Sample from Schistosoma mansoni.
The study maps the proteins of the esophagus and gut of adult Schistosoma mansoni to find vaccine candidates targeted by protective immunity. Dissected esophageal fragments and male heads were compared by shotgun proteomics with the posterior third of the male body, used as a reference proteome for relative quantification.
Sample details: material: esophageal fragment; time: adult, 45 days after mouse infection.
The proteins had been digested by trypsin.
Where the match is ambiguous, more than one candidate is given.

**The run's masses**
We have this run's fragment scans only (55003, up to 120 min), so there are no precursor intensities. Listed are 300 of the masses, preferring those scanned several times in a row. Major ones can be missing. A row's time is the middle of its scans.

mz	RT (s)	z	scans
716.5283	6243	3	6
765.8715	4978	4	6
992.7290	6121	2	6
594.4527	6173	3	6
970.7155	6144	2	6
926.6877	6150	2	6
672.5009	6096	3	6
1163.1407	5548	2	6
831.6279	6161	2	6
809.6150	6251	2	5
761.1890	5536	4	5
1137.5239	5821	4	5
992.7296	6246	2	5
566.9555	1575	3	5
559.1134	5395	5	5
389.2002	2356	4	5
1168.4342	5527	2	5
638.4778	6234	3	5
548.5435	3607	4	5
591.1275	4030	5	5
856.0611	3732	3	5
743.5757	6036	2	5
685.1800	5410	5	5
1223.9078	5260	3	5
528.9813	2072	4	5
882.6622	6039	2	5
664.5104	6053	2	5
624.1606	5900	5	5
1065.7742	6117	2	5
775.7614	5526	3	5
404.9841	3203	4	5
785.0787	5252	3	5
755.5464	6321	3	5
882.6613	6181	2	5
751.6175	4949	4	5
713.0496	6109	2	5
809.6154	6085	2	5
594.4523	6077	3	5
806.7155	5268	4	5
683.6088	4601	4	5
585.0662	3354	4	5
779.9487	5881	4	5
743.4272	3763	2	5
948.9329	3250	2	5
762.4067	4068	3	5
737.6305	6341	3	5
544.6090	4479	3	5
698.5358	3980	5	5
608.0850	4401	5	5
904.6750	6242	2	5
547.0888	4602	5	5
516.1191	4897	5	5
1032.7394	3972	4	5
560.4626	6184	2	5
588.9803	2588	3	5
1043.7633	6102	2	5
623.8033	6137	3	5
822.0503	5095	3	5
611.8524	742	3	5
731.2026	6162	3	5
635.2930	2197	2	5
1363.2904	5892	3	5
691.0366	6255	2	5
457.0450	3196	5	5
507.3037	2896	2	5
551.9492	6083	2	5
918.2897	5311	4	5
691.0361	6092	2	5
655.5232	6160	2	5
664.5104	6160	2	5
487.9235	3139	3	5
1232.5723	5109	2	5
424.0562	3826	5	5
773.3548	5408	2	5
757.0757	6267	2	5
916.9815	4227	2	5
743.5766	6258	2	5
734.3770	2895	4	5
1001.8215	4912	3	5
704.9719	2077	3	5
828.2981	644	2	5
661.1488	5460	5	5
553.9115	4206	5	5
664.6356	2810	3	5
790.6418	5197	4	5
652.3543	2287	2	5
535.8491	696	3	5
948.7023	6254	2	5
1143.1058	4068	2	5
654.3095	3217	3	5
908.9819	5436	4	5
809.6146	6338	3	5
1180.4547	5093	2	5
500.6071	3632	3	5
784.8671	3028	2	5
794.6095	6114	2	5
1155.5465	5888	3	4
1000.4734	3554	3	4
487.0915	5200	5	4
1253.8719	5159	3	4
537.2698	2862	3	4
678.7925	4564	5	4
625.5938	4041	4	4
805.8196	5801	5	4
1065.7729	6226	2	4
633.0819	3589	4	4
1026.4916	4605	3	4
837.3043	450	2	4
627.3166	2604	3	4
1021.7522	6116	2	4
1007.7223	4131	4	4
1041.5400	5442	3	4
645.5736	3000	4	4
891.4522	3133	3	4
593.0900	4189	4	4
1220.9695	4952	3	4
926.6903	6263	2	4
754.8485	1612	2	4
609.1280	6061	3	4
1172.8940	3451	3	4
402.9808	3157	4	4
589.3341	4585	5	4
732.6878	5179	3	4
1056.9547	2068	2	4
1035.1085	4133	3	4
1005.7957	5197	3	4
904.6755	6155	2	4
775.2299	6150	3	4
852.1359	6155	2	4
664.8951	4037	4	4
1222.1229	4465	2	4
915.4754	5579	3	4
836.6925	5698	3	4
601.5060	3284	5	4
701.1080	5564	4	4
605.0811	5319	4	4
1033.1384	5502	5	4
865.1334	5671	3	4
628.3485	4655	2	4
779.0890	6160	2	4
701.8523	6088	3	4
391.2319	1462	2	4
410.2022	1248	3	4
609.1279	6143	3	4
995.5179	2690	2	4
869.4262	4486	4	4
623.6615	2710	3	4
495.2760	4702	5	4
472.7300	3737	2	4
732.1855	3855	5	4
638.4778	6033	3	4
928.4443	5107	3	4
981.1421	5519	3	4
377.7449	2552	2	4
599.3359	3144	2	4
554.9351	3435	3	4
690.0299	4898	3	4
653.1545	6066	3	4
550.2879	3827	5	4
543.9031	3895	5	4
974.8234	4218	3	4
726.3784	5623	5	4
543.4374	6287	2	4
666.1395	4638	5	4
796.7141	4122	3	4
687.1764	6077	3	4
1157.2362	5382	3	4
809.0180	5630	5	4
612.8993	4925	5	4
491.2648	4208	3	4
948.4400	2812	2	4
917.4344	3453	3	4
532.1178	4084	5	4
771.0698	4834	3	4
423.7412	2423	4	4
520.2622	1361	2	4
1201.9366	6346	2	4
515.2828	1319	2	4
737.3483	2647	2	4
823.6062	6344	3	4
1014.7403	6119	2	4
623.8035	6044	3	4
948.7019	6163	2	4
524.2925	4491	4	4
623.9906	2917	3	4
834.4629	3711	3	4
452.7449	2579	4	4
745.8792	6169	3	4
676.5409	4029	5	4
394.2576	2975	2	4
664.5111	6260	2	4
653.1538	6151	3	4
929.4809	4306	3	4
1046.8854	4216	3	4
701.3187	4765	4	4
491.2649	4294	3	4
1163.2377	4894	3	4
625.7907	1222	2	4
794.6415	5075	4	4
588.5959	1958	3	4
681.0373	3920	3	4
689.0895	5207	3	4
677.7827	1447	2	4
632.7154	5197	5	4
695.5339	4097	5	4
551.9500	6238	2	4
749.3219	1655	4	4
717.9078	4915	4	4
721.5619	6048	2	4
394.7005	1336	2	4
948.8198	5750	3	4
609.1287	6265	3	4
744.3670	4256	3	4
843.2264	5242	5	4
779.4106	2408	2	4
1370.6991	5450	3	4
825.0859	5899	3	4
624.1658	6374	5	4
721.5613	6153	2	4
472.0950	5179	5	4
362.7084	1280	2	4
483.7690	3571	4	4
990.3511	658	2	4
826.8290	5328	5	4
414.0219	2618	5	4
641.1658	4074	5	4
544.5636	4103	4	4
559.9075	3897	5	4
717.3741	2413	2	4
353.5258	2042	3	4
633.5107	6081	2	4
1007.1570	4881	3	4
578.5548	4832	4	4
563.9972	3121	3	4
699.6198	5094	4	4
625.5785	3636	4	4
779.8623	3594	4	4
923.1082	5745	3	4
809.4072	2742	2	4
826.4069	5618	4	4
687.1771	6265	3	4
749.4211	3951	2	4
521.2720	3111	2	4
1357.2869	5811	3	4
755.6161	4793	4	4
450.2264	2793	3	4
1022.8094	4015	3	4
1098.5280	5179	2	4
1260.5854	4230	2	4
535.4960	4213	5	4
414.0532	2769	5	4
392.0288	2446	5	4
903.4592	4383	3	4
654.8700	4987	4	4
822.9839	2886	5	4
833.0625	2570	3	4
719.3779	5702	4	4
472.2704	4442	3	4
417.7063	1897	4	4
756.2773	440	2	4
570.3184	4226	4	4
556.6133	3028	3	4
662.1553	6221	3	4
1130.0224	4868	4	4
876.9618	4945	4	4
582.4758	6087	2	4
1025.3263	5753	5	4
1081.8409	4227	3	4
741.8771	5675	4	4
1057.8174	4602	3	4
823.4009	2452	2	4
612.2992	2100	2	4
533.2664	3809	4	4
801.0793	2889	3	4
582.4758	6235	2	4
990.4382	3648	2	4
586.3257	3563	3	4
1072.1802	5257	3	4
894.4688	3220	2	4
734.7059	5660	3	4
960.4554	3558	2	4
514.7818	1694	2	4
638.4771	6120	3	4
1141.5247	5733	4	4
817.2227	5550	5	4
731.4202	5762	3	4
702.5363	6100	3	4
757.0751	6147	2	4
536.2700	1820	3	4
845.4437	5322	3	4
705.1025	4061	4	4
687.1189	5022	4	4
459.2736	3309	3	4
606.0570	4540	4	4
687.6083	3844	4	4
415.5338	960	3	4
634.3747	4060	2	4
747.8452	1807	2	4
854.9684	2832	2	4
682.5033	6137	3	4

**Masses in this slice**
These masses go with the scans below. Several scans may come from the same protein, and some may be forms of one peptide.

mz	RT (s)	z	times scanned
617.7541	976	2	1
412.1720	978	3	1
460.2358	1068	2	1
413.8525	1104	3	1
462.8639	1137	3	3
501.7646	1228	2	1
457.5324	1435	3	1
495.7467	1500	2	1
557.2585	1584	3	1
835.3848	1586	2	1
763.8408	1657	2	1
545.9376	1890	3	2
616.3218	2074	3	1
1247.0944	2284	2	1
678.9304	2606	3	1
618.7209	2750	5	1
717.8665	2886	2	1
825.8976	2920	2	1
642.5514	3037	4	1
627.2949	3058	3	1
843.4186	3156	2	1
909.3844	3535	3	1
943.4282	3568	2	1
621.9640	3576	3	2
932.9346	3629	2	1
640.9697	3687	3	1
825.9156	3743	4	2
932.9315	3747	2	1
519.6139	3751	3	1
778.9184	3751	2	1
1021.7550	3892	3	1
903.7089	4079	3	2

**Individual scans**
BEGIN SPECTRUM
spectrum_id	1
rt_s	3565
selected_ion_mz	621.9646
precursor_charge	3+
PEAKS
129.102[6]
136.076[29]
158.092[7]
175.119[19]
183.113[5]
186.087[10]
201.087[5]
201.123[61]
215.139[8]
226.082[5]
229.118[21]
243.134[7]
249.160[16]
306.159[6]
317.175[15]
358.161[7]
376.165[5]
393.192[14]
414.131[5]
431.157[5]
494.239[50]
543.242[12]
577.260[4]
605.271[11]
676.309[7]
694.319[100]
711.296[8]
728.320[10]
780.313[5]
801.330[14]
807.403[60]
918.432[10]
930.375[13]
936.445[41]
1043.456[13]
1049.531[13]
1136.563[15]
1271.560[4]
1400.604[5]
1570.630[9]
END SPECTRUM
Rank 1: DLENANASLELAETSMR (0.99)
Protein: Paramyosin (P06198)
Interpreted peaks: 158.092 y1-17 | 175.119 y1 | 186.087 internal NA | 201.087 internal AE | 201.123 a2 | 215.139 internal LE-28 | 229.118 b2 | 243.134 internal LE | 306.159 y2 | 358.161 b3 | 376.165 y3-17 | 393.192 y3 | 494.239 y4 | 543.242 b5 | 605.271 y5-18 | 676.309 y6-18 | 694.319 y6 | 711.296 b7-17 | 728.320 b7 | 807.403 y7 | 918.432 y8-18 | 936.445 y8 | 1049.531 y9 | 1136.563 y10
Probable co-eluting peptide: IYWEDLLEC(cam)QNHDK, charge 3, m/z 621.62; its peaks: 801.330 y6 | 930.375 y7 | 1043.456 y8 | 1400.604 y11

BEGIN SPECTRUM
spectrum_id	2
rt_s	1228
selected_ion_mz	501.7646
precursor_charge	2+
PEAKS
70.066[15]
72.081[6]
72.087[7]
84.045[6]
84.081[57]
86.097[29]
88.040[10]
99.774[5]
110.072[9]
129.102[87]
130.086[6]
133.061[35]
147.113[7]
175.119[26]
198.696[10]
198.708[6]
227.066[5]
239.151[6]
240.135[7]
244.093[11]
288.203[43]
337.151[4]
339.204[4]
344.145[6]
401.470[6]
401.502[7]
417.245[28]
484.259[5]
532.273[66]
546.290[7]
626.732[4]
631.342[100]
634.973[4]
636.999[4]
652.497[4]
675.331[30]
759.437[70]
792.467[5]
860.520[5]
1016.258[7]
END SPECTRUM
Rank 1: DQKVDEIR (0.99)
Protein: Basigin (G4VD39)
Interpreted peaks: 72.081 Imm-V | 84.045 Imm-E-18 | 84.081 Imm-K-17 | 86.097 Imm-L/I | 88.040 a1 | 175.119 y1 | 227.066 b2-17 | 244.093 b2 | 288.203 y2 | 344.145 internal VDE | 417.245 y3 | 532.273 y4 | 631.342 y5 | 759.437 y6

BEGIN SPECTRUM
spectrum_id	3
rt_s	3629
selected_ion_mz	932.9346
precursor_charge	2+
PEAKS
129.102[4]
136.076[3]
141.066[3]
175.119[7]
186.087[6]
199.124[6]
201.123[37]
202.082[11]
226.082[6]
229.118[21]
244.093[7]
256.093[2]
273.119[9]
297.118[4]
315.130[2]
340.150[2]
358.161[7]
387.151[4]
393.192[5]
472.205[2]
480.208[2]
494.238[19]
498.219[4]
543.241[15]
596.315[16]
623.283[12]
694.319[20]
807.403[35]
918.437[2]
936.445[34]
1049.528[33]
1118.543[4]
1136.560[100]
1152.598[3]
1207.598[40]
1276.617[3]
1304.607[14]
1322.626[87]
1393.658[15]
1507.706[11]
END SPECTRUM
Compared with scan 1, the neutral mass is about 0.98 Da heavier. Shared peaks include scan 1's y1, y3, y4, y6, y7, y8, y9 and y10.
Rank 1: DLENAN(deam)ASLELAETSMR (0.99)
Protein: Paramyosin (P06198)
Interpreted peaks: 175.119 y1 | 186.087 internal NA | 201.123 a2 | 226.082 internal EN-18 | 229.118 b2 | 244.093 internal EN | 297.118 internal ENA-18 | 315.130 internal ENA | 340.150 b3-18 | 358.161 b3 | 393.192 y3 | 472.205 b4 | 494.238 y4 | 543.241 b5 | 623.283 y5 | 694.319 y6 | 807.403 y7 | 918.437 y8-18 | 936.445 y8 | 1049.528 y9 | 1118.543 y10-18 | 1136.560 y10 | 1207.598 y11 | 1304.607 y12-18 | 1322.626 y12 | 1393.658 y13 | 1507.706 y14

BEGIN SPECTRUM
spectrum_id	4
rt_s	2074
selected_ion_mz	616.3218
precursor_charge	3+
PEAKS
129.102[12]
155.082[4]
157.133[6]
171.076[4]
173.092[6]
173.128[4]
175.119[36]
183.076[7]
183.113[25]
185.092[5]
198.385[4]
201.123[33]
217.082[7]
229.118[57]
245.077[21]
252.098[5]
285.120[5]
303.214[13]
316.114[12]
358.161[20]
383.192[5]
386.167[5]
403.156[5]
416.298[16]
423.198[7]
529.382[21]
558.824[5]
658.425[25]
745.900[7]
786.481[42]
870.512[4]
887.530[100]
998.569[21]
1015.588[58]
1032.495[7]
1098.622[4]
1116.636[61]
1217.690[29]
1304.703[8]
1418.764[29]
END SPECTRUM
Rank 1: LDEAGGSTTQTQELLKR (0.99)
Protein: Paramyosin (P06198)
Interpreted peaks: 175.119 y1 | 201.123 a2 | 217.082 internal DE-28 | 229.118 b2 | 245.077 internal DE | 303.214 y2 | 316.114 internal DEA | 358.161 b3 | 416.298 y3 | 529.382 y4 | 558.824 y9^2 | 658.425 y5 | 786.481 y6 | 887.530 y7 | 998.569 y8-17 | 1015.588 y8 | 1098.622 y9-18 | 1116.636 y9 | 1217.690 y10 | 1418.764 y13

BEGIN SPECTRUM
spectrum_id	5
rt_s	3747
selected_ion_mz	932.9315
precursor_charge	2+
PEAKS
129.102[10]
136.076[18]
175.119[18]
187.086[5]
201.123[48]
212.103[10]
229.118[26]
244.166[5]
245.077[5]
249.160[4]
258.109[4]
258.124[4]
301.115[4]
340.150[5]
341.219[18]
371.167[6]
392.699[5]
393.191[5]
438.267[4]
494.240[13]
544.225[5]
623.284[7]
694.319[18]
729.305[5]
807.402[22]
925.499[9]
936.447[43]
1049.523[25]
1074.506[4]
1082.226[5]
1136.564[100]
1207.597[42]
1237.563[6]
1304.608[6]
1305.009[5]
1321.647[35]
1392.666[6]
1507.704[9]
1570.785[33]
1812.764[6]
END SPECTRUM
Same precursor as scan 3, but 2 min later. A modification may sit on another residue here, which would move the fragments between the two sites. The peaks in common include that scan's y5, y6, y7, y8, y9, y10, y11 and y14.
Rank 1: DLEN(deam)ANASLELAETSMR (0.98)
Protein: Paramyosin (P06198)
Interpreted peaks: 175.119 y1 | 201.123 a2 | 229.118 b2 | 245.077 internal EN(deam) | 301.115 internal N(deam)AN | 340.150 b3-18 | 393.191 y3 | 494.240 y4 | 544.225 b5 | 623.284 y5 | 694.319 y6 | 729.305 b7 | 807.402 y7 | 936.447 y8 | 1049.523 y9 | 1136.564 y10 | 1207.597 y11 | 1304.608 y12-17 | 1321.647 y12 | 1507.704 y14

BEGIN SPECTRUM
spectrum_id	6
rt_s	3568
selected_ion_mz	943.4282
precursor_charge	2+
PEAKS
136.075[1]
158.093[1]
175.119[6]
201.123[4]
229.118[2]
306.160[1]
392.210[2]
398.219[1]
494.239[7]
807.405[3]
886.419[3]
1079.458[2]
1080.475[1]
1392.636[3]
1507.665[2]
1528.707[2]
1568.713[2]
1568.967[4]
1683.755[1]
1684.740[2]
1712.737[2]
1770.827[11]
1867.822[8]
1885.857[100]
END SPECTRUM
Rank 1: DLENANASLELAETSMR with a sodium ion in place of a proton (+21.982 Da); the site is not settled (0.40) or none of these (0.60)
Protein: Paramyosin (P06198), if the peptide is right
Interpreted peaks: 158.093 y1-17 | 175.119 y1 | 201.123 a2 | 229.118 b2 | 306.160 y2 | 494.239 y4 | 807.405 y7 | 1079.458 b10 | 1392.636 b13 | 1770.827 y16 | 1885.857 parent

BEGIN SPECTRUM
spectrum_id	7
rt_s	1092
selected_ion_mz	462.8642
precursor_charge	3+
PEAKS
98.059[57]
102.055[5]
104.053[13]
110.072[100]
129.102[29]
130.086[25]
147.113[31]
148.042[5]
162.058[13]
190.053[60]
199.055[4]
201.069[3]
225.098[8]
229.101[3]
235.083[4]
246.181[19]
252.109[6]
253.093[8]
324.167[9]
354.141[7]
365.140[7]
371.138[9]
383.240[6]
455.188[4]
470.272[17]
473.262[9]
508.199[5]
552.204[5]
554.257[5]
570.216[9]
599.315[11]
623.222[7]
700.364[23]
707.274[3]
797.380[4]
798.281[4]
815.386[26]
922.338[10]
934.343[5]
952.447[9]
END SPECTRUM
Rank 1: (ac)-M(ox)MNHDTESHVK (0.90) or (ac)-MM(ox)NHDTESHVK (0.05)
Protein: Paramyosin (P06198)
Interpreted peaks for the first candidate: 102.055 Imm-E | 104.053 Imm-M | 110.072 Imm-H | 129.102 y1-18 | 130.086 y1-17 | 147.113 y1 | 162.058 a1 | 190.053 b1 | 225.098 internal SH | 246.181 y2 | 252.109 internal NH | 253.093 internal HD | 324.167 internal SHV | 354.141 internal HDT | 371.138 b3-64 | 383.240 y3 | 455.188 internal TESH | 470.272 y4 | 508.199 b4-64 | 599.315 y5 | 623.222 b5-64 | 700.364 y6 | 797.380 y7-18 | 815.386 y7 | 952.447 y8

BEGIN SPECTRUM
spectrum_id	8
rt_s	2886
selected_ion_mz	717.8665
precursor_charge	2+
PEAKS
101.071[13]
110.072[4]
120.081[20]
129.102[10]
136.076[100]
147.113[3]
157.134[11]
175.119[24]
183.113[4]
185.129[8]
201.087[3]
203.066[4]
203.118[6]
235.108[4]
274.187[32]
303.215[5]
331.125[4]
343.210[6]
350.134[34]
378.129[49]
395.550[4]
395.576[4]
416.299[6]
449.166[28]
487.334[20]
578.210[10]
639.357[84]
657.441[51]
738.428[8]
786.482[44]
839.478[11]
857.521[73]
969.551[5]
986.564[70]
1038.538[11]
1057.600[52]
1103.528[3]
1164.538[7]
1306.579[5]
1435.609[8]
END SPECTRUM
Rank 1: (ac)-GDYAEAEGIALKR (0.99)
Protein: SUMO-conjugating enzyme UBC9 (G4VRA7)
Interpreted peaks: 136.076 Imm-Y | 175.119 y1 | 201.087 internal AE | 235.108 internal YA | 303.215 y2 | 350.134 a3 | 378.129 b3 | 416.299 y3 | 449.166 b4 | 487.334 y4 | 578.210 b5 | 657.441 y6 | 786.482 y7 | 857.521 y8 | 986.564 y9 | 1057.600 y10
Probable co-eluting peptide: ALFDM(ox)TVPQAPAR, charge 2, m/z 716.87; its peaks: 185.129 b2 | 343.210 y3 | 639.357 y6 | 738.428 y7 | 839.478 y8

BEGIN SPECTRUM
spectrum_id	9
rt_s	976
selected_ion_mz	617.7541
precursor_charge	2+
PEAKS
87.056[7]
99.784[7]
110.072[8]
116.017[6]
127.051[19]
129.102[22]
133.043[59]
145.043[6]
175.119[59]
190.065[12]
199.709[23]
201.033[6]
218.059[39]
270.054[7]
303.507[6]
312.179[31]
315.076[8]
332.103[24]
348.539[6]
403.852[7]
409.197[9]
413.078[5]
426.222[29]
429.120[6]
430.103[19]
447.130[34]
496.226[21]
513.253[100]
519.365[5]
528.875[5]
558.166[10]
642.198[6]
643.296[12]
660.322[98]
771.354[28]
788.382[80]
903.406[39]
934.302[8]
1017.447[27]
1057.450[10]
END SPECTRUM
Rank 1: C(cam)GNDQFSNHR (0.99)
Protein: SPARC_Ca_bdg domain-containing protein (A0A3Q0KSU7)
Interpreted peaks: 87.056 Imm-N | 110.072 Imm-H | 133.043 a1 | 175.119 y1 | 190.065 a2 | 218.059 b2 | 312.179 y2 | 315.076 b3-17 | 332.103 b3 | 409.197 y3-17 | 426.222 y3 | 429.120 b4-18 | 430.103 b4-17 | 447.130 b4 | 496.226 y4-17 | 513.253 y4 | 558.166 b5-17 | 643.296 y5-17 | 660.322 y5 | 771.354 y6-17 | 788.382 y6 | 903.406 y7 | 1017.447 y8 | 1057.450 y9-17

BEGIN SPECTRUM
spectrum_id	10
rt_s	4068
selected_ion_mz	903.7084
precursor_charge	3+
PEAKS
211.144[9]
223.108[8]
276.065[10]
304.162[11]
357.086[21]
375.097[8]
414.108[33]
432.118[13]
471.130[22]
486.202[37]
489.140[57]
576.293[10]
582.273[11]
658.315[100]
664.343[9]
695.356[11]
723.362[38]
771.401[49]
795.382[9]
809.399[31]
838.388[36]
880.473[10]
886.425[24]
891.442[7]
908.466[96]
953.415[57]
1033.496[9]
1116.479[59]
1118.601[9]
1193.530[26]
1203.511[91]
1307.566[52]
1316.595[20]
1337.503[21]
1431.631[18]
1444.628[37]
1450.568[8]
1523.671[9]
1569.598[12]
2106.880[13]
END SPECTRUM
Rank 1: C(pyrocam)SGSGGISFDQWHNC(cam)FDIPQEER (0.70) or none of these (0.30)
Protein: SPARC_Ca_bdg domain-containing protein (A0A3Q0KSU7), if the peptide is right
Interpreted peaks: 211.144 internal IP | 304.162 y2 | 357.086 b4-18 | 375.097 b4 | 414.108 b5-18 | 432.118 b5 | 471.130 b6-18 | 489.140 b6 | 658.315 y5 | 771.401 y6 | 886.425 y7 | 1033.496 y8 | 1193.530 y9 | 1307.566 y10 | 1444.628 y11

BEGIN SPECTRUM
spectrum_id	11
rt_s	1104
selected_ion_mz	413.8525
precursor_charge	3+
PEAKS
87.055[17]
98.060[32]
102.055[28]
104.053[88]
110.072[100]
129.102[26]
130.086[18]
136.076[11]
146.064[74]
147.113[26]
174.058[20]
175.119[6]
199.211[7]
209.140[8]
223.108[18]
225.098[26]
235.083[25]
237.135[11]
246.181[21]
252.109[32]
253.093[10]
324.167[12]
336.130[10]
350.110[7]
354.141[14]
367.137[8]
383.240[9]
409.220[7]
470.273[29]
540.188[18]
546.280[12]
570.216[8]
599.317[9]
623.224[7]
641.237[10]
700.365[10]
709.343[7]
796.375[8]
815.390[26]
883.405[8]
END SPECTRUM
Against scan 7, this peptide measures about 147.04 Da lighter. Shared peaks include scan 7's y1, y2, y3, y4, y5, y6 and y7.
Rank 1: (ac)-MNHDTESHVK (0.99)
Protein: Paramyosin (P06198)
Interpreted peaks: 87.055 Imm-N | 102.055 Imm-E | 104.053 Imm-M | 110.072 Imm-H | 129.102 y1-18 | 130.086 y1-17 | 146.064 a1 | 147.113 y1 | 174.058 b1 | 209.140 internal HV-28 | 225.098 internal SH | 237.135 internal HV | 246.181 y2 | 252.109 internal NH | 253.093 internal HD | 324.167 internal SHV | 336.130 internal HDT-18 | 354.141 internal HDT | 367.137 internal NHD | 383.240 y3 | 470.273 y4 | 540.188 b4 | 599.317 y5 | 623.224 b5-18 | 641.237 b5 | 700.365 y6 | 815.390 y7

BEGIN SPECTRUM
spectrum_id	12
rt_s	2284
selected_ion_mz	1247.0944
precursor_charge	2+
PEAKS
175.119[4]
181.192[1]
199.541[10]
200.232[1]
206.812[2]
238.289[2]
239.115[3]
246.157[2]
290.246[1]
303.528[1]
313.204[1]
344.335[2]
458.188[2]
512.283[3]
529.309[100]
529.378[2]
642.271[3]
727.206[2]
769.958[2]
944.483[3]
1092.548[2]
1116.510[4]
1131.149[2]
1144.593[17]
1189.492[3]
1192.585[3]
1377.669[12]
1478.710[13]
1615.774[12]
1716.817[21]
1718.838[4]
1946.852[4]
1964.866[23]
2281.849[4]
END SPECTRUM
Rank 1: STESATTVTHTGQTFSVNDPSVAR (0.90)
Protein: Zinc finger CHCC-type domain-containing protein (A0A5K4F6T6)
Interpreted peaks: 175.119 y1 | 239.115 internal TH | 246.157 y2 | 458.188 b5-18 | 512.283 y5-17 | 529.309 y5 | 944.483 y9 | 1116.510 b11 | 1192.585 y11 | 1377.669 y13 | 1478.710 y14 | 1615.774 y15 | 1716.817 y16 | 1946.852 b19-18 | 1964.866 b19

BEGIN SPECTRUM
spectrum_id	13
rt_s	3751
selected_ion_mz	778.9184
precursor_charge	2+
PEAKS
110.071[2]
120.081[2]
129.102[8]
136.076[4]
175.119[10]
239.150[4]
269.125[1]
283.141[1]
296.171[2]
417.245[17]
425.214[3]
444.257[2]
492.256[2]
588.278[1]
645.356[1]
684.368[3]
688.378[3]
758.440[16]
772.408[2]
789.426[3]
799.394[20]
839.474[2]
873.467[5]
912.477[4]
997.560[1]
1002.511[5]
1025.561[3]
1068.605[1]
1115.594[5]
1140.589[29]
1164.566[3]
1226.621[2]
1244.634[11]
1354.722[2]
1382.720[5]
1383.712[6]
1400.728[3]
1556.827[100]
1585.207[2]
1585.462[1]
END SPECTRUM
Rank 1: (cam)-VRELEDLLDLER (0.85) or none of these (0.15)
Protein: Paramyosin (P06198)
Interpreted peaks: 129.102 a1 | 175.119 y1 | 296.171 b2-17 | 417.245 y3 | 425.214 b3-17 | 645.356 y5 | 684.368 b5 | 758.440 y6 | 799.394 b6 | 873.467 y7 | 912.477 b7 | 997.560 a8 | 1002.511 y8 | 1025.561 b8 | 1115.594 y9 | 1140.589 b9 | 1226.621 y10-18 | 1244.634 y10 | 1354.722 a11 | 1382.720 b11 | 1383.712 y11-17 | 1400.728 y11 | 1556.827 parent

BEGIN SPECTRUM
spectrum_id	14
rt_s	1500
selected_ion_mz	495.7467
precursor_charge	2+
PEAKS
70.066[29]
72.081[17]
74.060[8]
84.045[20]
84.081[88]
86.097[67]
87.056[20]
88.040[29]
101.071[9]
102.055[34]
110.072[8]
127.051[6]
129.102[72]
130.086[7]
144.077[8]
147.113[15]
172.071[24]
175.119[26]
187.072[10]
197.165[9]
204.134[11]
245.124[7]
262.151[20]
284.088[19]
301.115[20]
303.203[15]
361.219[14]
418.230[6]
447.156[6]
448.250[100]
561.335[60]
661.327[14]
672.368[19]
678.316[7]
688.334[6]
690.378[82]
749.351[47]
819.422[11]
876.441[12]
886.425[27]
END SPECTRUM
Rank 1: NGEEISVSR (0.99)
Protein: Basigin (G4VD39)
Interpreted peaks: 72.081 Imm-V | 84.045 Imm-E-18 | 86.097 Imm-L/I | 87.056 a1 | 102.055 Imm-E | 144.077 a2 | 172.071 b2 | 175.119 y1 | 187.072 internal GE | 245.124 y2-17 | 262.151 y2 | 284.088 b3-17 | 301.115 b3 | 361.219 y3 | 448.250 y4 | 561.335 y5 | 672.368 y6-18 | 690.378 y6 | 819.422 y7 | 876.441 y8

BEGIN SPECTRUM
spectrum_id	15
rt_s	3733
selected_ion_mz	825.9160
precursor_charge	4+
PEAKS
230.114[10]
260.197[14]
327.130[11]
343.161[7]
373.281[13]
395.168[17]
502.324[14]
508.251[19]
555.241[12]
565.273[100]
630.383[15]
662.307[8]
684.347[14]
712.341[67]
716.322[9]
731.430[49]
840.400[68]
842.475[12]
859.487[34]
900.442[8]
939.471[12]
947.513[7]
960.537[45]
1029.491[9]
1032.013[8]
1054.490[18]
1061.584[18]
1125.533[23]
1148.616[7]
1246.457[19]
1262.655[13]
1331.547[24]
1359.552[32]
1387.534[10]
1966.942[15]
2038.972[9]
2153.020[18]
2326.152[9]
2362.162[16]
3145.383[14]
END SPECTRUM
Rank 1: HAADLGFQVDALSERLDEAGGSTTQTQELLK (0.99)
Protein: Paramyosin (P06198)
Interpreted peaks: 230.114 internal TQ | 260.197 y2 | 343.161 internal QVD | 373.281 y3 | 395.168 b4 | 502.324 y4 | 508.251 b5 | 565.273 b6 | 630.383 y5 | 684.347 a7 | 712.341 b7 | 731.430 y6 | 840.400 b8 | 859.487 y7 | 939.471 b9 | 960.537 y8 | 1032.013 y19^2 | 1054.490 b10 | 1061.584 y9 | 1125.533 b11 | 1148.616 y10 | 1262.655 y12 | 2038.972 b19 | 2153.020 b21 | 2362.162 y22

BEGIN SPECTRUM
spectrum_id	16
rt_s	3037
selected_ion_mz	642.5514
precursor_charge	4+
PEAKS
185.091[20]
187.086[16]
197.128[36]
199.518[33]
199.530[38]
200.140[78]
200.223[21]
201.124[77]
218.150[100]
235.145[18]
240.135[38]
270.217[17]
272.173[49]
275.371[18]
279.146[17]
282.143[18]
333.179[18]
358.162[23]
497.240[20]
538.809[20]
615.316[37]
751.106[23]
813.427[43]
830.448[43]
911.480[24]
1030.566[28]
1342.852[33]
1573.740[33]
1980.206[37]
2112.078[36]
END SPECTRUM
Rank 1: QKWSSTSWSNDDDSLLRPMDAK (0.60) or none of these (0.40)
Protein: SPARC_Ca_bdg domain-containing protein (A0A3Q0KSU7), if the peptide is right
Interpreted peaks: 200.140 y2-18 | 201.124 y2-17 | 218.150 y2 | 240.135 b2-17 | 333.179 y3 | 497.240 y13^3 | 813.427 y7-17 | 830.448 y7 | 1030.566 y9

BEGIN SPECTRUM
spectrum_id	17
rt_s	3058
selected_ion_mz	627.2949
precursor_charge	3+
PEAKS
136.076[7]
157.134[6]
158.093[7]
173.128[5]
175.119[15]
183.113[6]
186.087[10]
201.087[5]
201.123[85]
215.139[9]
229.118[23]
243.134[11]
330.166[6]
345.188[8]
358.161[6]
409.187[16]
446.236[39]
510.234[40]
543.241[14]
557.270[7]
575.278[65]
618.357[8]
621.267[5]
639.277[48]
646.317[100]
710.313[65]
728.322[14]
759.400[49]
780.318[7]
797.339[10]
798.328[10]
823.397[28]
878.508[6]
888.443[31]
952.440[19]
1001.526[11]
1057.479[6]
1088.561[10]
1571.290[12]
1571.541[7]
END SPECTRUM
Against scan 1, this peptide measures about 15.99 Da heavier. Recurring here: scan 1's b2, b3, b5, b7 and y1. Shifted by that mass: scan 1's y3 to 409.187, y4 to 510.234, y6 to 710.313, y7 to 823.397, y8 to 952.440.
Rank 1: DLENANASLELAETSM(ox)R (0.99)
Protein: Paramyosin (P06198)
Interpreted peaks: 158.093 y1-17 | 175.119 y1 | 186.087 internal NA | 201.087 internal AE | 201.123 a2 | 215.139 internal LE-28 | 229.118 b2 | 243.134 internal LE | 330.166 a3 | 345.188 y3-64 | 358.161 b3 | 409.187 y3 | 446.236 y4-64 | 510.234 y4 | 543.241 b5 | 575.278 y5-64 | 621.267 y5-18 | 639.277 y5 | 646.317 y6-64 | 710.313 y6 | 728.322 b7 | 759.400 y7-64 | 797.339 b8-18 | 798.328 b8-17 | 823.397 y7 | 888.443 y8-64 | 952.440 y8 | 1001.526 y9-64 | 1057.479 b10 | 1088.561 y10-64

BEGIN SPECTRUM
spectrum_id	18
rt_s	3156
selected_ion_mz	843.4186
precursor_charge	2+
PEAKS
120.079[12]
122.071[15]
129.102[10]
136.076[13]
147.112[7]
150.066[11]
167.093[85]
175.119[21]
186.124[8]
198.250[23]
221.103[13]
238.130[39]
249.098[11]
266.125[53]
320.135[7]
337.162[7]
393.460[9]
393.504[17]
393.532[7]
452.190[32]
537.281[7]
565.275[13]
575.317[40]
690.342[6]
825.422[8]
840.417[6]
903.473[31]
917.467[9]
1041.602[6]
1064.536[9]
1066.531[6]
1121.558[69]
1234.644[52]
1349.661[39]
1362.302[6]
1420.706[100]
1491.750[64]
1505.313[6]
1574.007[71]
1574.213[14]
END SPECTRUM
Rank 1: (cam)-HAADLGFQVDALSER (0.55) or H(cam)AADLGFQVDALSER (0.35)
Protein: Paramyosin (P06198)
Interpreted peaks for the first candidate: 120.079 Imm-F | 167.093 a1 | 175.119 y1 | 238.130 a2 | 266.125 b2 | 337.162 b3 | 452.190 b4 | 537.281 a5 | 565.275 b5 | 575.317 y5 | 690.342 y6 | 917.467 y8 | 1064.536 y9 | 1121.558 y10 | 1234.644 y11 | 1349.661 y12 | 1420.706 y13 | 1491.750 y14

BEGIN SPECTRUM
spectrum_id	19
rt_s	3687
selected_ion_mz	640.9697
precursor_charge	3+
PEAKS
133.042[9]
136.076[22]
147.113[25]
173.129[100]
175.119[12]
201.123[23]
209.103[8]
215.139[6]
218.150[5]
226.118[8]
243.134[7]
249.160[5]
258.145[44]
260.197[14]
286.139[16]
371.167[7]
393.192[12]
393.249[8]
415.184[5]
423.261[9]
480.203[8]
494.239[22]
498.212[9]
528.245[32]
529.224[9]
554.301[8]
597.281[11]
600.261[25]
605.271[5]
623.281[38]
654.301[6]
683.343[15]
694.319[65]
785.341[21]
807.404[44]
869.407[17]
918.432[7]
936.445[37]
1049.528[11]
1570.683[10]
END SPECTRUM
Compared with scan 1, the neutral mass is about 57.02 Da heavier. Shared peaks include that scan's y1, y3, y4, y6, y7, y8 and y9. Moved by the same mass: scan 1's b2 to 286.139, b3 to 415.184, b5 to 600.261, b7 to 785.341.
Rank 1: (cam)-DLENANASLELAETSMR (0.70) or none of these (0.30)
Protein: Paramyosin (P06198), if the peptide is right
Interpreted peaks: 173.129 internal SL-28 | 175.119 y1 | 201.123 internal SL | 215.139 internal LE-28 | 243.134 internal LE | 258.145 a2 | 286.139 b2 | 371.167 internal NANA | 393.192 y3 | 415.184 b3 | 494.239 y4 | 529.224 b4 | 600.261 b5 | 605.271 y5-18 | 623.281 y5 | 694.319 y6 | 785.341 b7 | 807.404 y7 | 918.432 y8-18 | 936.445 y8 | 1049.528 y9

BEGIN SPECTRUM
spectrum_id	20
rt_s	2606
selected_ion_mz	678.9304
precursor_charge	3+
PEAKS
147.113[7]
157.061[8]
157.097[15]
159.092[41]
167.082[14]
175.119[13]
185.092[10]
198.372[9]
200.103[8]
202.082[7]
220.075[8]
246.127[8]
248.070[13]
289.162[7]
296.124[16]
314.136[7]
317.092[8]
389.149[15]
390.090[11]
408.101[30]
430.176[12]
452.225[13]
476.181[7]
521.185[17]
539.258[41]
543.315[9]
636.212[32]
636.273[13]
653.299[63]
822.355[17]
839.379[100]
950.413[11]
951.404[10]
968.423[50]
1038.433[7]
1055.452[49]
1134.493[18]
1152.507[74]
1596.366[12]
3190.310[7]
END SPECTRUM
Rank 1: C(cam)SC(cam)LDSC(cam)PSEWNSYNR (0.99)
Protein: SPARC_Ca_bdg domain-containing protein (A0A3Q0KSU7)
Interpreted peaks: 157.097 internal PS-28 | 159.092 Imm-W | 167.082 internal PS-18 | 175.119 y1 | 185.092 internal PS | 202.082 internal NS | 220.075 a2 | 248.070 b2 | 289.162 y2 | 296.124 internal PSE-18 | 314.136 internal PSE | 389.149 internal C(cam)LD | 390.090 b3-18 | 408.101 b3 | 430.176 internal EWN | 452.225 y3 | 476.181 internal SC(cam)LD | 521.185 b4 | 539.258 y4 | 636.212 b5 | 636.273 y5-17 | 653.299 y5 | 822.355 y6-17 | 839.379 y6 | 950.413 y7-18 | 951.404 y7-17 | 968.423 y7 | 1038.433 y8-17 | 1055.452 y8 | 1134.493 y9-18 | 1152.507 y9

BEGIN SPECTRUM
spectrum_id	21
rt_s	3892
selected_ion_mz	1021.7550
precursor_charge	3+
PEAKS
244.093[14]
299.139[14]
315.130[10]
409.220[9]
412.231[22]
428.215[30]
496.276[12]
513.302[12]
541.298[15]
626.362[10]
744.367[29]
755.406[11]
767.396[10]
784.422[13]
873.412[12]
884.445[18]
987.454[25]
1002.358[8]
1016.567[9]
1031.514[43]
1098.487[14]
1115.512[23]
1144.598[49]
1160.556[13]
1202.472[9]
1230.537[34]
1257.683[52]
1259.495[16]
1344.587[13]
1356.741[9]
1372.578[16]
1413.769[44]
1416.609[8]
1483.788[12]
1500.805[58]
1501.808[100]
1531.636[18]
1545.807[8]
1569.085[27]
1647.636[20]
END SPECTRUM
Rank 1: YYDEC(cam)RDLSGLC(cam)DWDQNESTFSFR (0.99)
Protein: SPARC_Ca_bdg domain-containing protein (A0A3Q0KSU7)
Interpreted peaks: 299.139 a2 | 409.220 y3 | 744.367 y6 | 873.412 y7 | 987.454 y8 | 1002.358 b7 | 1098.487 y9-17 | 1115.512 y9 | 1202.472 b9 | 1230.537 y10 | 1259.495 b10 | 1344.587 a11 | 1372.578 b11 | 1416.609 y11 | 1531.636 y12 | 1647.636 b13
Probable co-eluting peptide: LAENISGVILFEETLHQK, charge 2, m/z 1021.05; its peaks: 412.231 y3 | 428.215 b4 | 541.298 b5 | 626.362 y5 | 755.406 y6 | 784.422 b8 | 884.445 y7 | 1031.514 y8 | 1144.598 y9 | 1257.683 y10 | 1356.741 y11 | 1413.769 y12 | 1500.805 y13

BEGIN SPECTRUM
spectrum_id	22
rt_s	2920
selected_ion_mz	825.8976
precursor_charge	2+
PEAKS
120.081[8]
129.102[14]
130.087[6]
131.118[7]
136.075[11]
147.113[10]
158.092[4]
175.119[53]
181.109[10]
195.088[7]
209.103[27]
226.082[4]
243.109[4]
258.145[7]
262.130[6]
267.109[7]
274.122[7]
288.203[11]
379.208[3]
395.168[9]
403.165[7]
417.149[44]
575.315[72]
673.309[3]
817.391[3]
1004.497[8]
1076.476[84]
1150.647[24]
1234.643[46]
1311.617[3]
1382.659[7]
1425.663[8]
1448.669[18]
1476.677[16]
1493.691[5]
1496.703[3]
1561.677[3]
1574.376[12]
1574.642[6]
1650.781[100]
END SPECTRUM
Rank 1: HAADLGFQVDALSER plus a sodium ion in place of a proton (+21.982 Da), site not determined (0.40) or none of these (0.60)
Protein: Paramyosin (P06198), if the peptide is right
Interpreted peaks: 120.081 Imm-F | 158.092 y1-17 | 175.119 y1 | 181.109 a2 | 209.103 b2 | 262.130 b3-18 | 417.149 b4 | 575.315 y5 | 673.309 y6-17 | 1076.476 b10 | 1234.643 y11 | 1425.663 y13-17 | 1448.669 a14 | 1476.677 b14 | 1496.703 y14-17 | 1650.781 parent

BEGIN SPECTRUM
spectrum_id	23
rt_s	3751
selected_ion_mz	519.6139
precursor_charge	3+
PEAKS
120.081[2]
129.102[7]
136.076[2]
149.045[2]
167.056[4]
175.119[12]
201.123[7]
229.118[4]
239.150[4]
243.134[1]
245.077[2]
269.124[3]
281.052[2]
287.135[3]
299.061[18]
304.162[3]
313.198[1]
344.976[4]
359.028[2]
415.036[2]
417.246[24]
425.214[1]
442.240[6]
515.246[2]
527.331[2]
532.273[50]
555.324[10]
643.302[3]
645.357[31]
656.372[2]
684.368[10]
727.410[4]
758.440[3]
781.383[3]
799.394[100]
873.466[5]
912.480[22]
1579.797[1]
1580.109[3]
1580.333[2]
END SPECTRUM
Same neutral mass as scan 13, in a different charge state and at about the same time. The peaks in common include scan 13's b5, b6, b7, y1, y3, y5, y6 and y7.
Rank 1: (cam)-VRELEDLLDLER (0.75) or none of these (0.25)
Protein: Paramyosin (P06198), if the peptide is right
Interpreted peaks: 129.102 a1 | 175.119 y1 | 201.123 internal DL-28 | 229.118 internal DL | 243.134 internal EL | 245.077 internal ED | 287.135 y2-17 | 304.162 y2 | 313.198 b2 | 417.246 y3 | 425.214 b3-17 | 442.240 b3 | 515.246 y4-17 | 527.331 a4 | 532.273 y4 | 555.324 b4 | 645.357 y5 | 656.372 a5 | 684.368 b5 | 758.440 y6 | 781.383 b6-18 | 799.394 b6 | 873.466 y7 | 912.480 b7

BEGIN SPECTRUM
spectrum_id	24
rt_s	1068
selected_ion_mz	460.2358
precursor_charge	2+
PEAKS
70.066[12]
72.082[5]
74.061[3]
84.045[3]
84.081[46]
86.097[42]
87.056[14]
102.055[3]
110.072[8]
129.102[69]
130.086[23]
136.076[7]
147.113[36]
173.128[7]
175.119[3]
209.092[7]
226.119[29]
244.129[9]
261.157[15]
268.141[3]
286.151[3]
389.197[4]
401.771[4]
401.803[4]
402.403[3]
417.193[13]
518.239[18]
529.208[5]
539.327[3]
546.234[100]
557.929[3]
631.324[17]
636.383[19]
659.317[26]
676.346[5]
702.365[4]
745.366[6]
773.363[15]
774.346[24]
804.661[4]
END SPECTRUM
Rank 1: REMEINK (0.99)
Protein: Paramyosin (P06198)
Interpreted peaks: 84.045 Imm-E-18 | 84.081 Imm-K-17 | 86.097 Imm-L/I | 87.056 Imm-N | 102.055 Imm-E | 129.102 y1-18 | 130.086 y1-17 | 147.113 y1 | 244.129 y2-17 | 261.157 y2 | 268.141 b2-18 | 286.151 b2 | 389.197 a3 | 417.193 b3 | 518.239 a4 | 529.208 b4-17 | 546.234 b4 | 631.324 a5 | 659.317 b5 | 745.366 a6 | 773.363 b6

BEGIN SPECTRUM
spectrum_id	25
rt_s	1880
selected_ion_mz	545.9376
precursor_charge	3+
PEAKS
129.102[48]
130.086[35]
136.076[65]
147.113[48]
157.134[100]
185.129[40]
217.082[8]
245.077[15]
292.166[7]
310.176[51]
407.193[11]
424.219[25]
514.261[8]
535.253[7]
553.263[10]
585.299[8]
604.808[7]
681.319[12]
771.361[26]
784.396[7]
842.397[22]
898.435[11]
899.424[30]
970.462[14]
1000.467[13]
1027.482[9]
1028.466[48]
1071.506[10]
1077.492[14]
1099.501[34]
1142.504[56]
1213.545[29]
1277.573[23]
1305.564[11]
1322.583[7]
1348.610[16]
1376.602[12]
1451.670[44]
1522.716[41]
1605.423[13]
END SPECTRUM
Rank 1: LADELRQEQENYK (0.99)
Protein: a variant or close relative of Paramyosin (P06198)
Interpreted peaks: 129.102 y1-18 | 130.086 y1-17 | 136.076 Imm-Y | 147.113 y1 | 157.134 a2 | 185.129 b2 | 217.082 internal DE-28 | 245.077 internal DE | 292.166 y2-18 | 310.176 y2 | 407.193 y3-17 | 424.219 y3 | 514.261 internal DELR | 535.253 y4-18 | 553.263 y4 | 681.319 y5 | 1077.492 y8-17 | 1451.670 y11 | 1522.716 y12

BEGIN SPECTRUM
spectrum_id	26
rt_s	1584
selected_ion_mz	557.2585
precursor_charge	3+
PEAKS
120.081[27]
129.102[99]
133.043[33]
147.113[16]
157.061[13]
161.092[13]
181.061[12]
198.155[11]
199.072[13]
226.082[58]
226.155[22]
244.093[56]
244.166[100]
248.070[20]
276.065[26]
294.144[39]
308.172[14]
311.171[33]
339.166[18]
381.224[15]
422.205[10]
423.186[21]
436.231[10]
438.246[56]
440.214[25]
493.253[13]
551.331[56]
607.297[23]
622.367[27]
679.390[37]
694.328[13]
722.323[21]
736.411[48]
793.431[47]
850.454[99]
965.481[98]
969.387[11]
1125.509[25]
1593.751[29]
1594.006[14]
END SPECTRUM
Rank 1: ENITSC(cam)DGGGGALGHPK (0.99)
Protein: Zinc finger CHCC-type domain-containing protein (A0A5K4F6T6)
Interpreted peaks: 129.102 y1-18 | 133.043 Imm-C(cam) | 147.113 y1 | 226.082 b2-18 | 226.155 y2-18 | 244.093 b2 | 244.166 y2 | 248.070 internal SC(cam) | 276.065 internal C(cam)D | 308.172 internal LGH | 339.166 b3-18 | 381.224 y3 | 438.246 y4 | 440.214 b4-18 | 551.331 y5 | 622.367 y6 | 679.390 y7 | 736.411 y8 | 793.431 y9 | 850.454 y10 | 965.481 y11 | 1125.509 y12

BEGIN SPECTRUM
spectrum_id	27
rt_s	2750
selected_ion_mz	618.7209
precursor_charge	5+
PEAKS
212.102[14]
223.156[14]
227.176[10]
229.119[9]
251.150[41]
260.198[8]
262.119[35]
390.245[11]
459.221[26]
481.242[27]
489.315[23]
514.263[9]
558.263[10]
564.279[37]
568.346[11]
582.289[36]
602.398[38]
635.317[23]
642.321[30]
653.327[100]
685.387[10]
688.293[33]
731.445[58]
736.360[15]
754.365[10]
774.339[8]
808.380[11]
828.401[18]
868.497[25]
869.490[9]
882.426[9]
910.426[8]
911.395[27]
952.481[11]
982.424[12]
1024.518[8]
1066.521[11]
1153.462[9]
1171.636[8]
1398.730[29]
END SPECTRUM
Rank 1: unknown
A peptide near this m/z would explain some peaks: HLTETATQATSVTTHIVESSQHEIVSKR, charge 5, m/z 618.92; its peaks: 251.150 b2 | 390.245 y3 | 481.242 b4 | 489.315 y4 | 582.289 b5 | 602.398 y5 | 653.327 b6 | 731.445 y6 | 868.497 y7 | 882.426 b8 | 1398.730 y12

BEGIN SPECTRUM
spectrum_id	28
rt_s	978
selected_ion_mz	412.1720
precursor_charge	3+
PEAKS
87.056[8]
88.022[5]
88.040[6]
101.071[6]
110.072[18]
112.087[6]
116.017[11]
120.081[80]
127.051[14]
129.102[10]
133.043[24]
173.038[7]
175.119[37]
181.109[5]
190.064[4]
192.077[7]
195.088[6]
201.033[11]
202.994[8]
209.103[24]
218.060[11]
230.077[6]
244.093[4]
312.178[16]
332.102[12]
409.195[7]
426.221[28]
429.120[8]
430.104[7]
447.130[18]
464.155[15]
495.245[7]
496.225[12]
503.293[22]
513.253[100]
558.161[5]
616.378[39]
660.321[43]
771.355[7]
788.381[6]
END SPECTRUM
The same neutral mass as scan 9, in a different charge state and at about the same time. Recurring here: scan 9's b3, b4, y1, y2, y3, y4, y5 and y6.
Rank 1: C(cam)GNDQFSNHR (0.99)
Protein: SPARC_Ca_bdg domain-containing protein (A0A3Q0KSU7)
Interpreted peaks: 87.056 Imm-N | 88.040 Imm-D | 101.071 Imm-Q | 110.072 Imm-H | 112.087 Imm-R-17 | 120.081 Imm-F | 133.043 a1 | 175.119 y1 | 190.064 a2 | 218.060 b2 | 230.077 internal ND | 244.093 internal DQ | 312.178 y2 | 332.102 b3 | 409.195 y3-17 | 426.221 y3 | 429.120 b4-18 | 430.104 b4-17 | 447.130 b4 | 495.245 y4-18 | 496.225 y4-17 | 513.253 y4 | 558.161 b5-17 | 660.321 y5 | 771.355 y6-17 | 788.381 y6

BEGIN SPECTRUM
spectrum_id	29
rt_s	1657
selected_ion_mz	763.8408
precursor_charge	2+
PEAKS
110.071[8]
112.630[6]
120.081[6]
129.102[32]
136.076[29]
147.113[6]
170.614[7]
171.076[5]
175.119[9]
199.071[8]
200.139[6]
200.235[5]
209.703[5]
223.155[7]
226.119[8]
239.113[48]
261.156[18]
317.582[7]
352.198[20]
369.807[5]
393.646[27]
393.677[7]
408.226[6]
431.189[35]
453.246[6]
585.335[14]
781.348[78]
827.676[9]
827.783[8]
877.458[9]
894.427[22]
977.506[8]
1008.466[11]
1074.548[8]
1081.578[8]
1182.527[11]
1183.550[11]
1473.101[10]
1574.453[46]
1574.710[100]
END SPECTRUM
Rank 1: TNESSNISGNDFNK (0.99)
Protein: Anillin domain-containing protein (A0A3Q0KLZ0)
Interpreted peaks: 120.081 Imm-F | 129.102 y1-18 | 147.113 y1 | 199.071 b2-17 | 261.156 y2 | 408.226 y3 | 781.348 y7 | 894.427 y8 | 1008.466 y9 | 1182.527 y11

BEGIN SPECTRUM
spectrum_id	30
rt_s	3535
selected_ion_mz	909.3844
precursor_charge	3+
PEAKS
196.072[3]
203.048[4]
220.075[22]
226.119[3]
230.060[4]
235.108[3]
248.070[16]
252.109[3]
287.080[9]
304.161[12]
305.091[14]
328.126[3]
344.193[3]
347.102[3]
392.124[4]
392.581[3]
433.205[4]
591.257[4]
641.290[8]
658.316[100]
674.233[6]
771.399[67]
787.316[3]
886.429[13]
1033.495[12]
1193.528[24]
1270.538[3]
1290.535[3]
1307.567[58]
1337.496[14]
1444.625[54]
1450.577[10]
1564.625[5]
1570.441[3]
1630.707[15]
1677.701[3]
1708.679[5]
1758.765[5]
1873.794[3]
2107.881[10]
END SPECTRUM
Rank 1: C(cam)SGSGGISFDQWHNC(cam)FDIPQEER (0.99)
Protein: SPARC_Ca_bdg domain-containing protein (A0A3Q0KSU7)
Interpreted peaks: 220.075 a2 | 226.119 internal PQ | 230.060 b2-18 | 235.108 internal SF | 248.070 b2 | 252.109 internal HN | 287.080 b3-18 | 304.161 y2 | 305.091 b3 | 392.124 b4 | 433.205 y3 | 641.290 y5-17 | 658.316 y5 | 771.399 y6 | 886.429 y7 | 1033.495 y8 | 1193.528 y9 | 1290.535 y10-17 | 1307.567 y10 | 1444.625 y11 | 1630.707 y12 | 1758.765 y13 | 1873.794 y14 | 2107.881 y16

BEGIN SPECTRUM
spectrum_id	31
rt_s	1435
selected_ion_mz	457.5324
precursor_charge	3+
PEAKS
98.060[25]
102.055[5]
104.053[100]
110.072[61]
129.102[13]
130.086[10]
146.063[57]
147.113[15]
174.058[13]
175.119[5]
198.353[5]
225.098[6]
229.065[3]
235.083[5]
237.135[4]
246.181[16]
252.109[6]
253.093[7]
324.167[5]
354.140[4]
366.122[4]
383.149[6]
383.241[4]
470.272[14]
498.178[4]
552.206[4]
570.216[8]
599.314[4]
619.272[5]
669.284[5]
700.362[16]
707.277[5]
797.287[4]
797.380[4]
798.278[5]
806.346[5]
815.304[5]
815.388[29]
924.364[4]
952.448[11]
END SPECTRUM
Compared with scan 7, the neutral mass is about 16.00 Da lighter. Recurring here: scan 7's y1, y2, y3, y4, y5, y6, y7 and y8. Moved by the same mass: scan 7's b1 to 174.058.
Rank 1: (ac)-MMNHDTESHVK (0.99)
Protein: Paramyosin (P06198)
Interpreted peaks: 102.055 Imm-E | 104.053 Imm-M | 110.072 Imm-H | 129.102 y1-18 | 130.086 y1-17 | 146.063 a1 | 147.113 y1 | 174.058 b1 | 225.098 internal SH | 237.135 internal HV | 246.181 y2 | 252.109 internal NH | 253.093 internal HD | 324.167 internal SHV | 354.140 internal HDT | 383.149 internal MNH | 383.241 y3 | 470.272 y4 | 498.178 internal MNHD | 599.314 y5 | 700.362 y6 | 797.380 y7-18 | 815.388 y7 | 952.448 y8

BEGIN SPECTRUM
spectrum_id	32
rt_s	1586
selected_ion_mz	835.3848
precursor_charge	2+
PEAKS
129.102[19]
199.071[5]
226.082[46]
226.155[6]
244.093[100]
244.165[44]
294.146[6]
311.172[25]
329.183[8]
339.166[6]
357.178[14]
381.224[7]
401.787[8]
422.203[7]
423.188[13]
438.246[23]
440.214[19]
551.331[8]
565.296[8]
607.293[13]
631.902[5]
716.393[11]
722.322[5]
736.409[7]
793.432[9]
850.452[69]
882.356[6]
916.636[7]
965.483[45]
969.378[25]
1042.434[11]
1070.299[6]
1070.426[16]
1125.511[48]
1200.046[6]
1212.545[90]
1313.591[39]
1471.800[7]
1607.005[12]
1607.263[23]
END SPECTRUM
The same neutral mass as scan 26, in a different charge state and at about the same time. Recurring here: scan 26's y3, y4, y5, y8, y9, y10, y11 and y12.
Rank 1: ENITSC(cam)DGGGGALGHPK (0.99)
Protein: Zinc finger CHCC-type domain-containing protein (A0A5K4F6T6)
Interpreted peaks: 129.102 y1-18 | 226.082 b2-18 | 226.155 y2-18 | 244.093 b2 | 244.165 y2 | 329.183 a3 | 339.166 b3-18 | 357.178 b3 | 381.224 y3 | 438.246 y4 | 440.214 b4-18 | 551.331 y5 | 736.409 y8 | 793.432 y9 | 850.452 y10 | 965.483 y11 | 1125.511 y12 | 1212.545 y13 | 1313.591 y14

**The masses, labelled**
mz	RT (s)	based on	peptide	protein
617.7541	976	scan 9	C(cam)GNDQFSNHR	SPARC_Ca_bdg domain-containing protein (A0A3Q0KSU7)
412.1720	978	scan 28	C(cam)GNDQFSNHR	SPARC_Ca_bdg domain-containing protein (A0A3Q0KSU7)
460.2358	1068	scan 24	REMEINK	Paramyosin (P06198)
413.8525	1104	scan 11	(ac)-MNHDTESHVK	Paramyosin (P06198)
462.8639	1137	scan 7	(ac)-M(ox)MNHDTESHVK (site uncertain)	Paramyosin (P06198)
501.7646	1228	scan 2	DQKVDEIR	Basigin (G4VD39)
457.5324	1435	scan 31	(ac)-MMNHDTESHVK	Paramyosin (P06198)
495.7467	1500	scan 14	NGEEISVSR	Basigin (G4VD39)
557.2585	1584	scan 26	ENITSC(cam)DGGGGALGHPK	Zinc finger CHCC-type domain-containing protein (A0A5K4F6T6)
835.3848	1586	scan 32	ENITSC(cam)DGGGGALGHPK	Zinc finger CHCC-type domain-containing protein (A0A5K4F6T6)
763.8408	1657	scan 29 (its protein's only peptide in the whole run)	TNESSNISGNDFNK	Anillin domain-containing protein (A0A3Q0KLZ0) (rests on one peptide)
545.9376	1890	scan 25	LADELRQEQENYK	a variant or close relative of Paramyosin (P06198)
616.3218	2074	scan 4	LDEAGGSTTQTQELLKR	Paramyosin (P06198)
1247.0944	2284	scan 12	STESATTVTHTGQTFSVNDPSVAR	Zinc finger CHCC-type domain-containing protein (A0A5K4F6T6)
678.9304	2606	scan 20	C(cam)SC(cam)LDSC(cam)PSEWNSYNR	SPARC_Ca_bdg domain-containing protein (A0A3Q0KSU7)
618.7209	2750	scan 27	unassigned	-
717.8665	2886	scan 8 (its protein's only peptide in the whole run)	(ac)-GDYAEAEGIALKR	SUMO-conjugating enzyme UBC9 (G4VRA7) (rests on one peptide)
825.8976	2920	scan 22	HAADLGFQVDALSER, carrying a sodium ion in place of a proton (+21.982 Da) at an undetermined site (only a guess)	Paramyosin (P06198), if the peptide is right
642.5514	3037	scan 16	QKWSSTSWSNDDDSLLRPMDAK (uncertain)	SPARC_Ca_bdg domain-containing protein (A0A3Q0KSU7), if the peptide is right
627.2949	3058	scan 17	DLENANASLELAETSM(ox)R	Paramyosin (P06198)
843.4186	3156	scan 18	(cam)-HAADLGFQVDALSER (site uncertain)	Paramyosin (P06198)
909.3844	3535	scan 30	C(cam)SGSGGISFDQWHNC(cam)FDIPQEER	SPARC_Ca_bdg domain-containing protein (A0A3Q0KSU7)
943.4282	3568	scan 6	DLENANASLELAETSMR, carrying a sodium ion in place of a proton (+21.982 Da) at an undetermined site (only a guess)	Paramyosin (P06198), if the peptide is right
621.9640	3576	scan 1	DLENANASLELAETSMR	Paramyosin (P06198)
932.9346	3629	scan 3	DLENAN(deam)ASLELAETSMR	Paramyosin (P06198)
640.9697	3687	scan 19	(cam)-DLENANASLELAETSMR (uncertain)	Paramyosin (P06198), if the peptide is right
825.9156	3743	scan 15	HAADLGFQVDALSERLDEAGGSTTQTQELLK	Paramyosin (P06198)
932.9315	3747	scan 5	DLEN(deam)ANASLELAETSMR	Paramyosin (P06198)
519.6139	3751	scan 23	(cam)-VRELEDLLDLER (uncertain)	Paramyosin (P06198), if the peptide is right
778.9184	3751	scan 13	(cam)-VRELEDLLDLER	Paramyosin (P06198)
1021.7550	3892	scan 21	YYDEC(cam)RDLSGLC(cam)DWDQNESTFSFR	SPARC_Ca_bdg domain-containing protein (A0A3Q0KSU7)
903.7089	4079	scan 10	C(pyrocam)SGSGGISFDQWHNC(cam)FDIPQEER (uncertain)	SPARC_Ca_bdg domain-containing protein (A0A3Q0KSU7), if the peptide is right

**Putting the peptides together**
- Scans 1, 3, 4, 5, 7, 11, 13, 15, 17, 18, 24, 25 and 31: 9 peptides of Paramyosin (P06198) or of its close relatives. Scans 6, 19, 22 and 23 may belong here too.
- Scans 2 and 14: 2 peptides of Basigin (G4VD39). These scans cover residues 76-84 and 359-366 of its 372 residues.
- Scans 9, 20, 21, 28 and 30: 4 peptides of SPARC_Ca_bdg domain-containing protein (A0A3Q0KSU7). These scans cover residues 50-65, 94-103, 112-135 and 231-253 of its 260 residues. Scans 10 and 16 may belong here too.
- Scans 12, 26 and 32: 2 peptides of Zinc finger CHCC-type domain-containing protein (A0A5K4F6T6). These scans cover residues 21-44 and 71-87 of its 114 residues.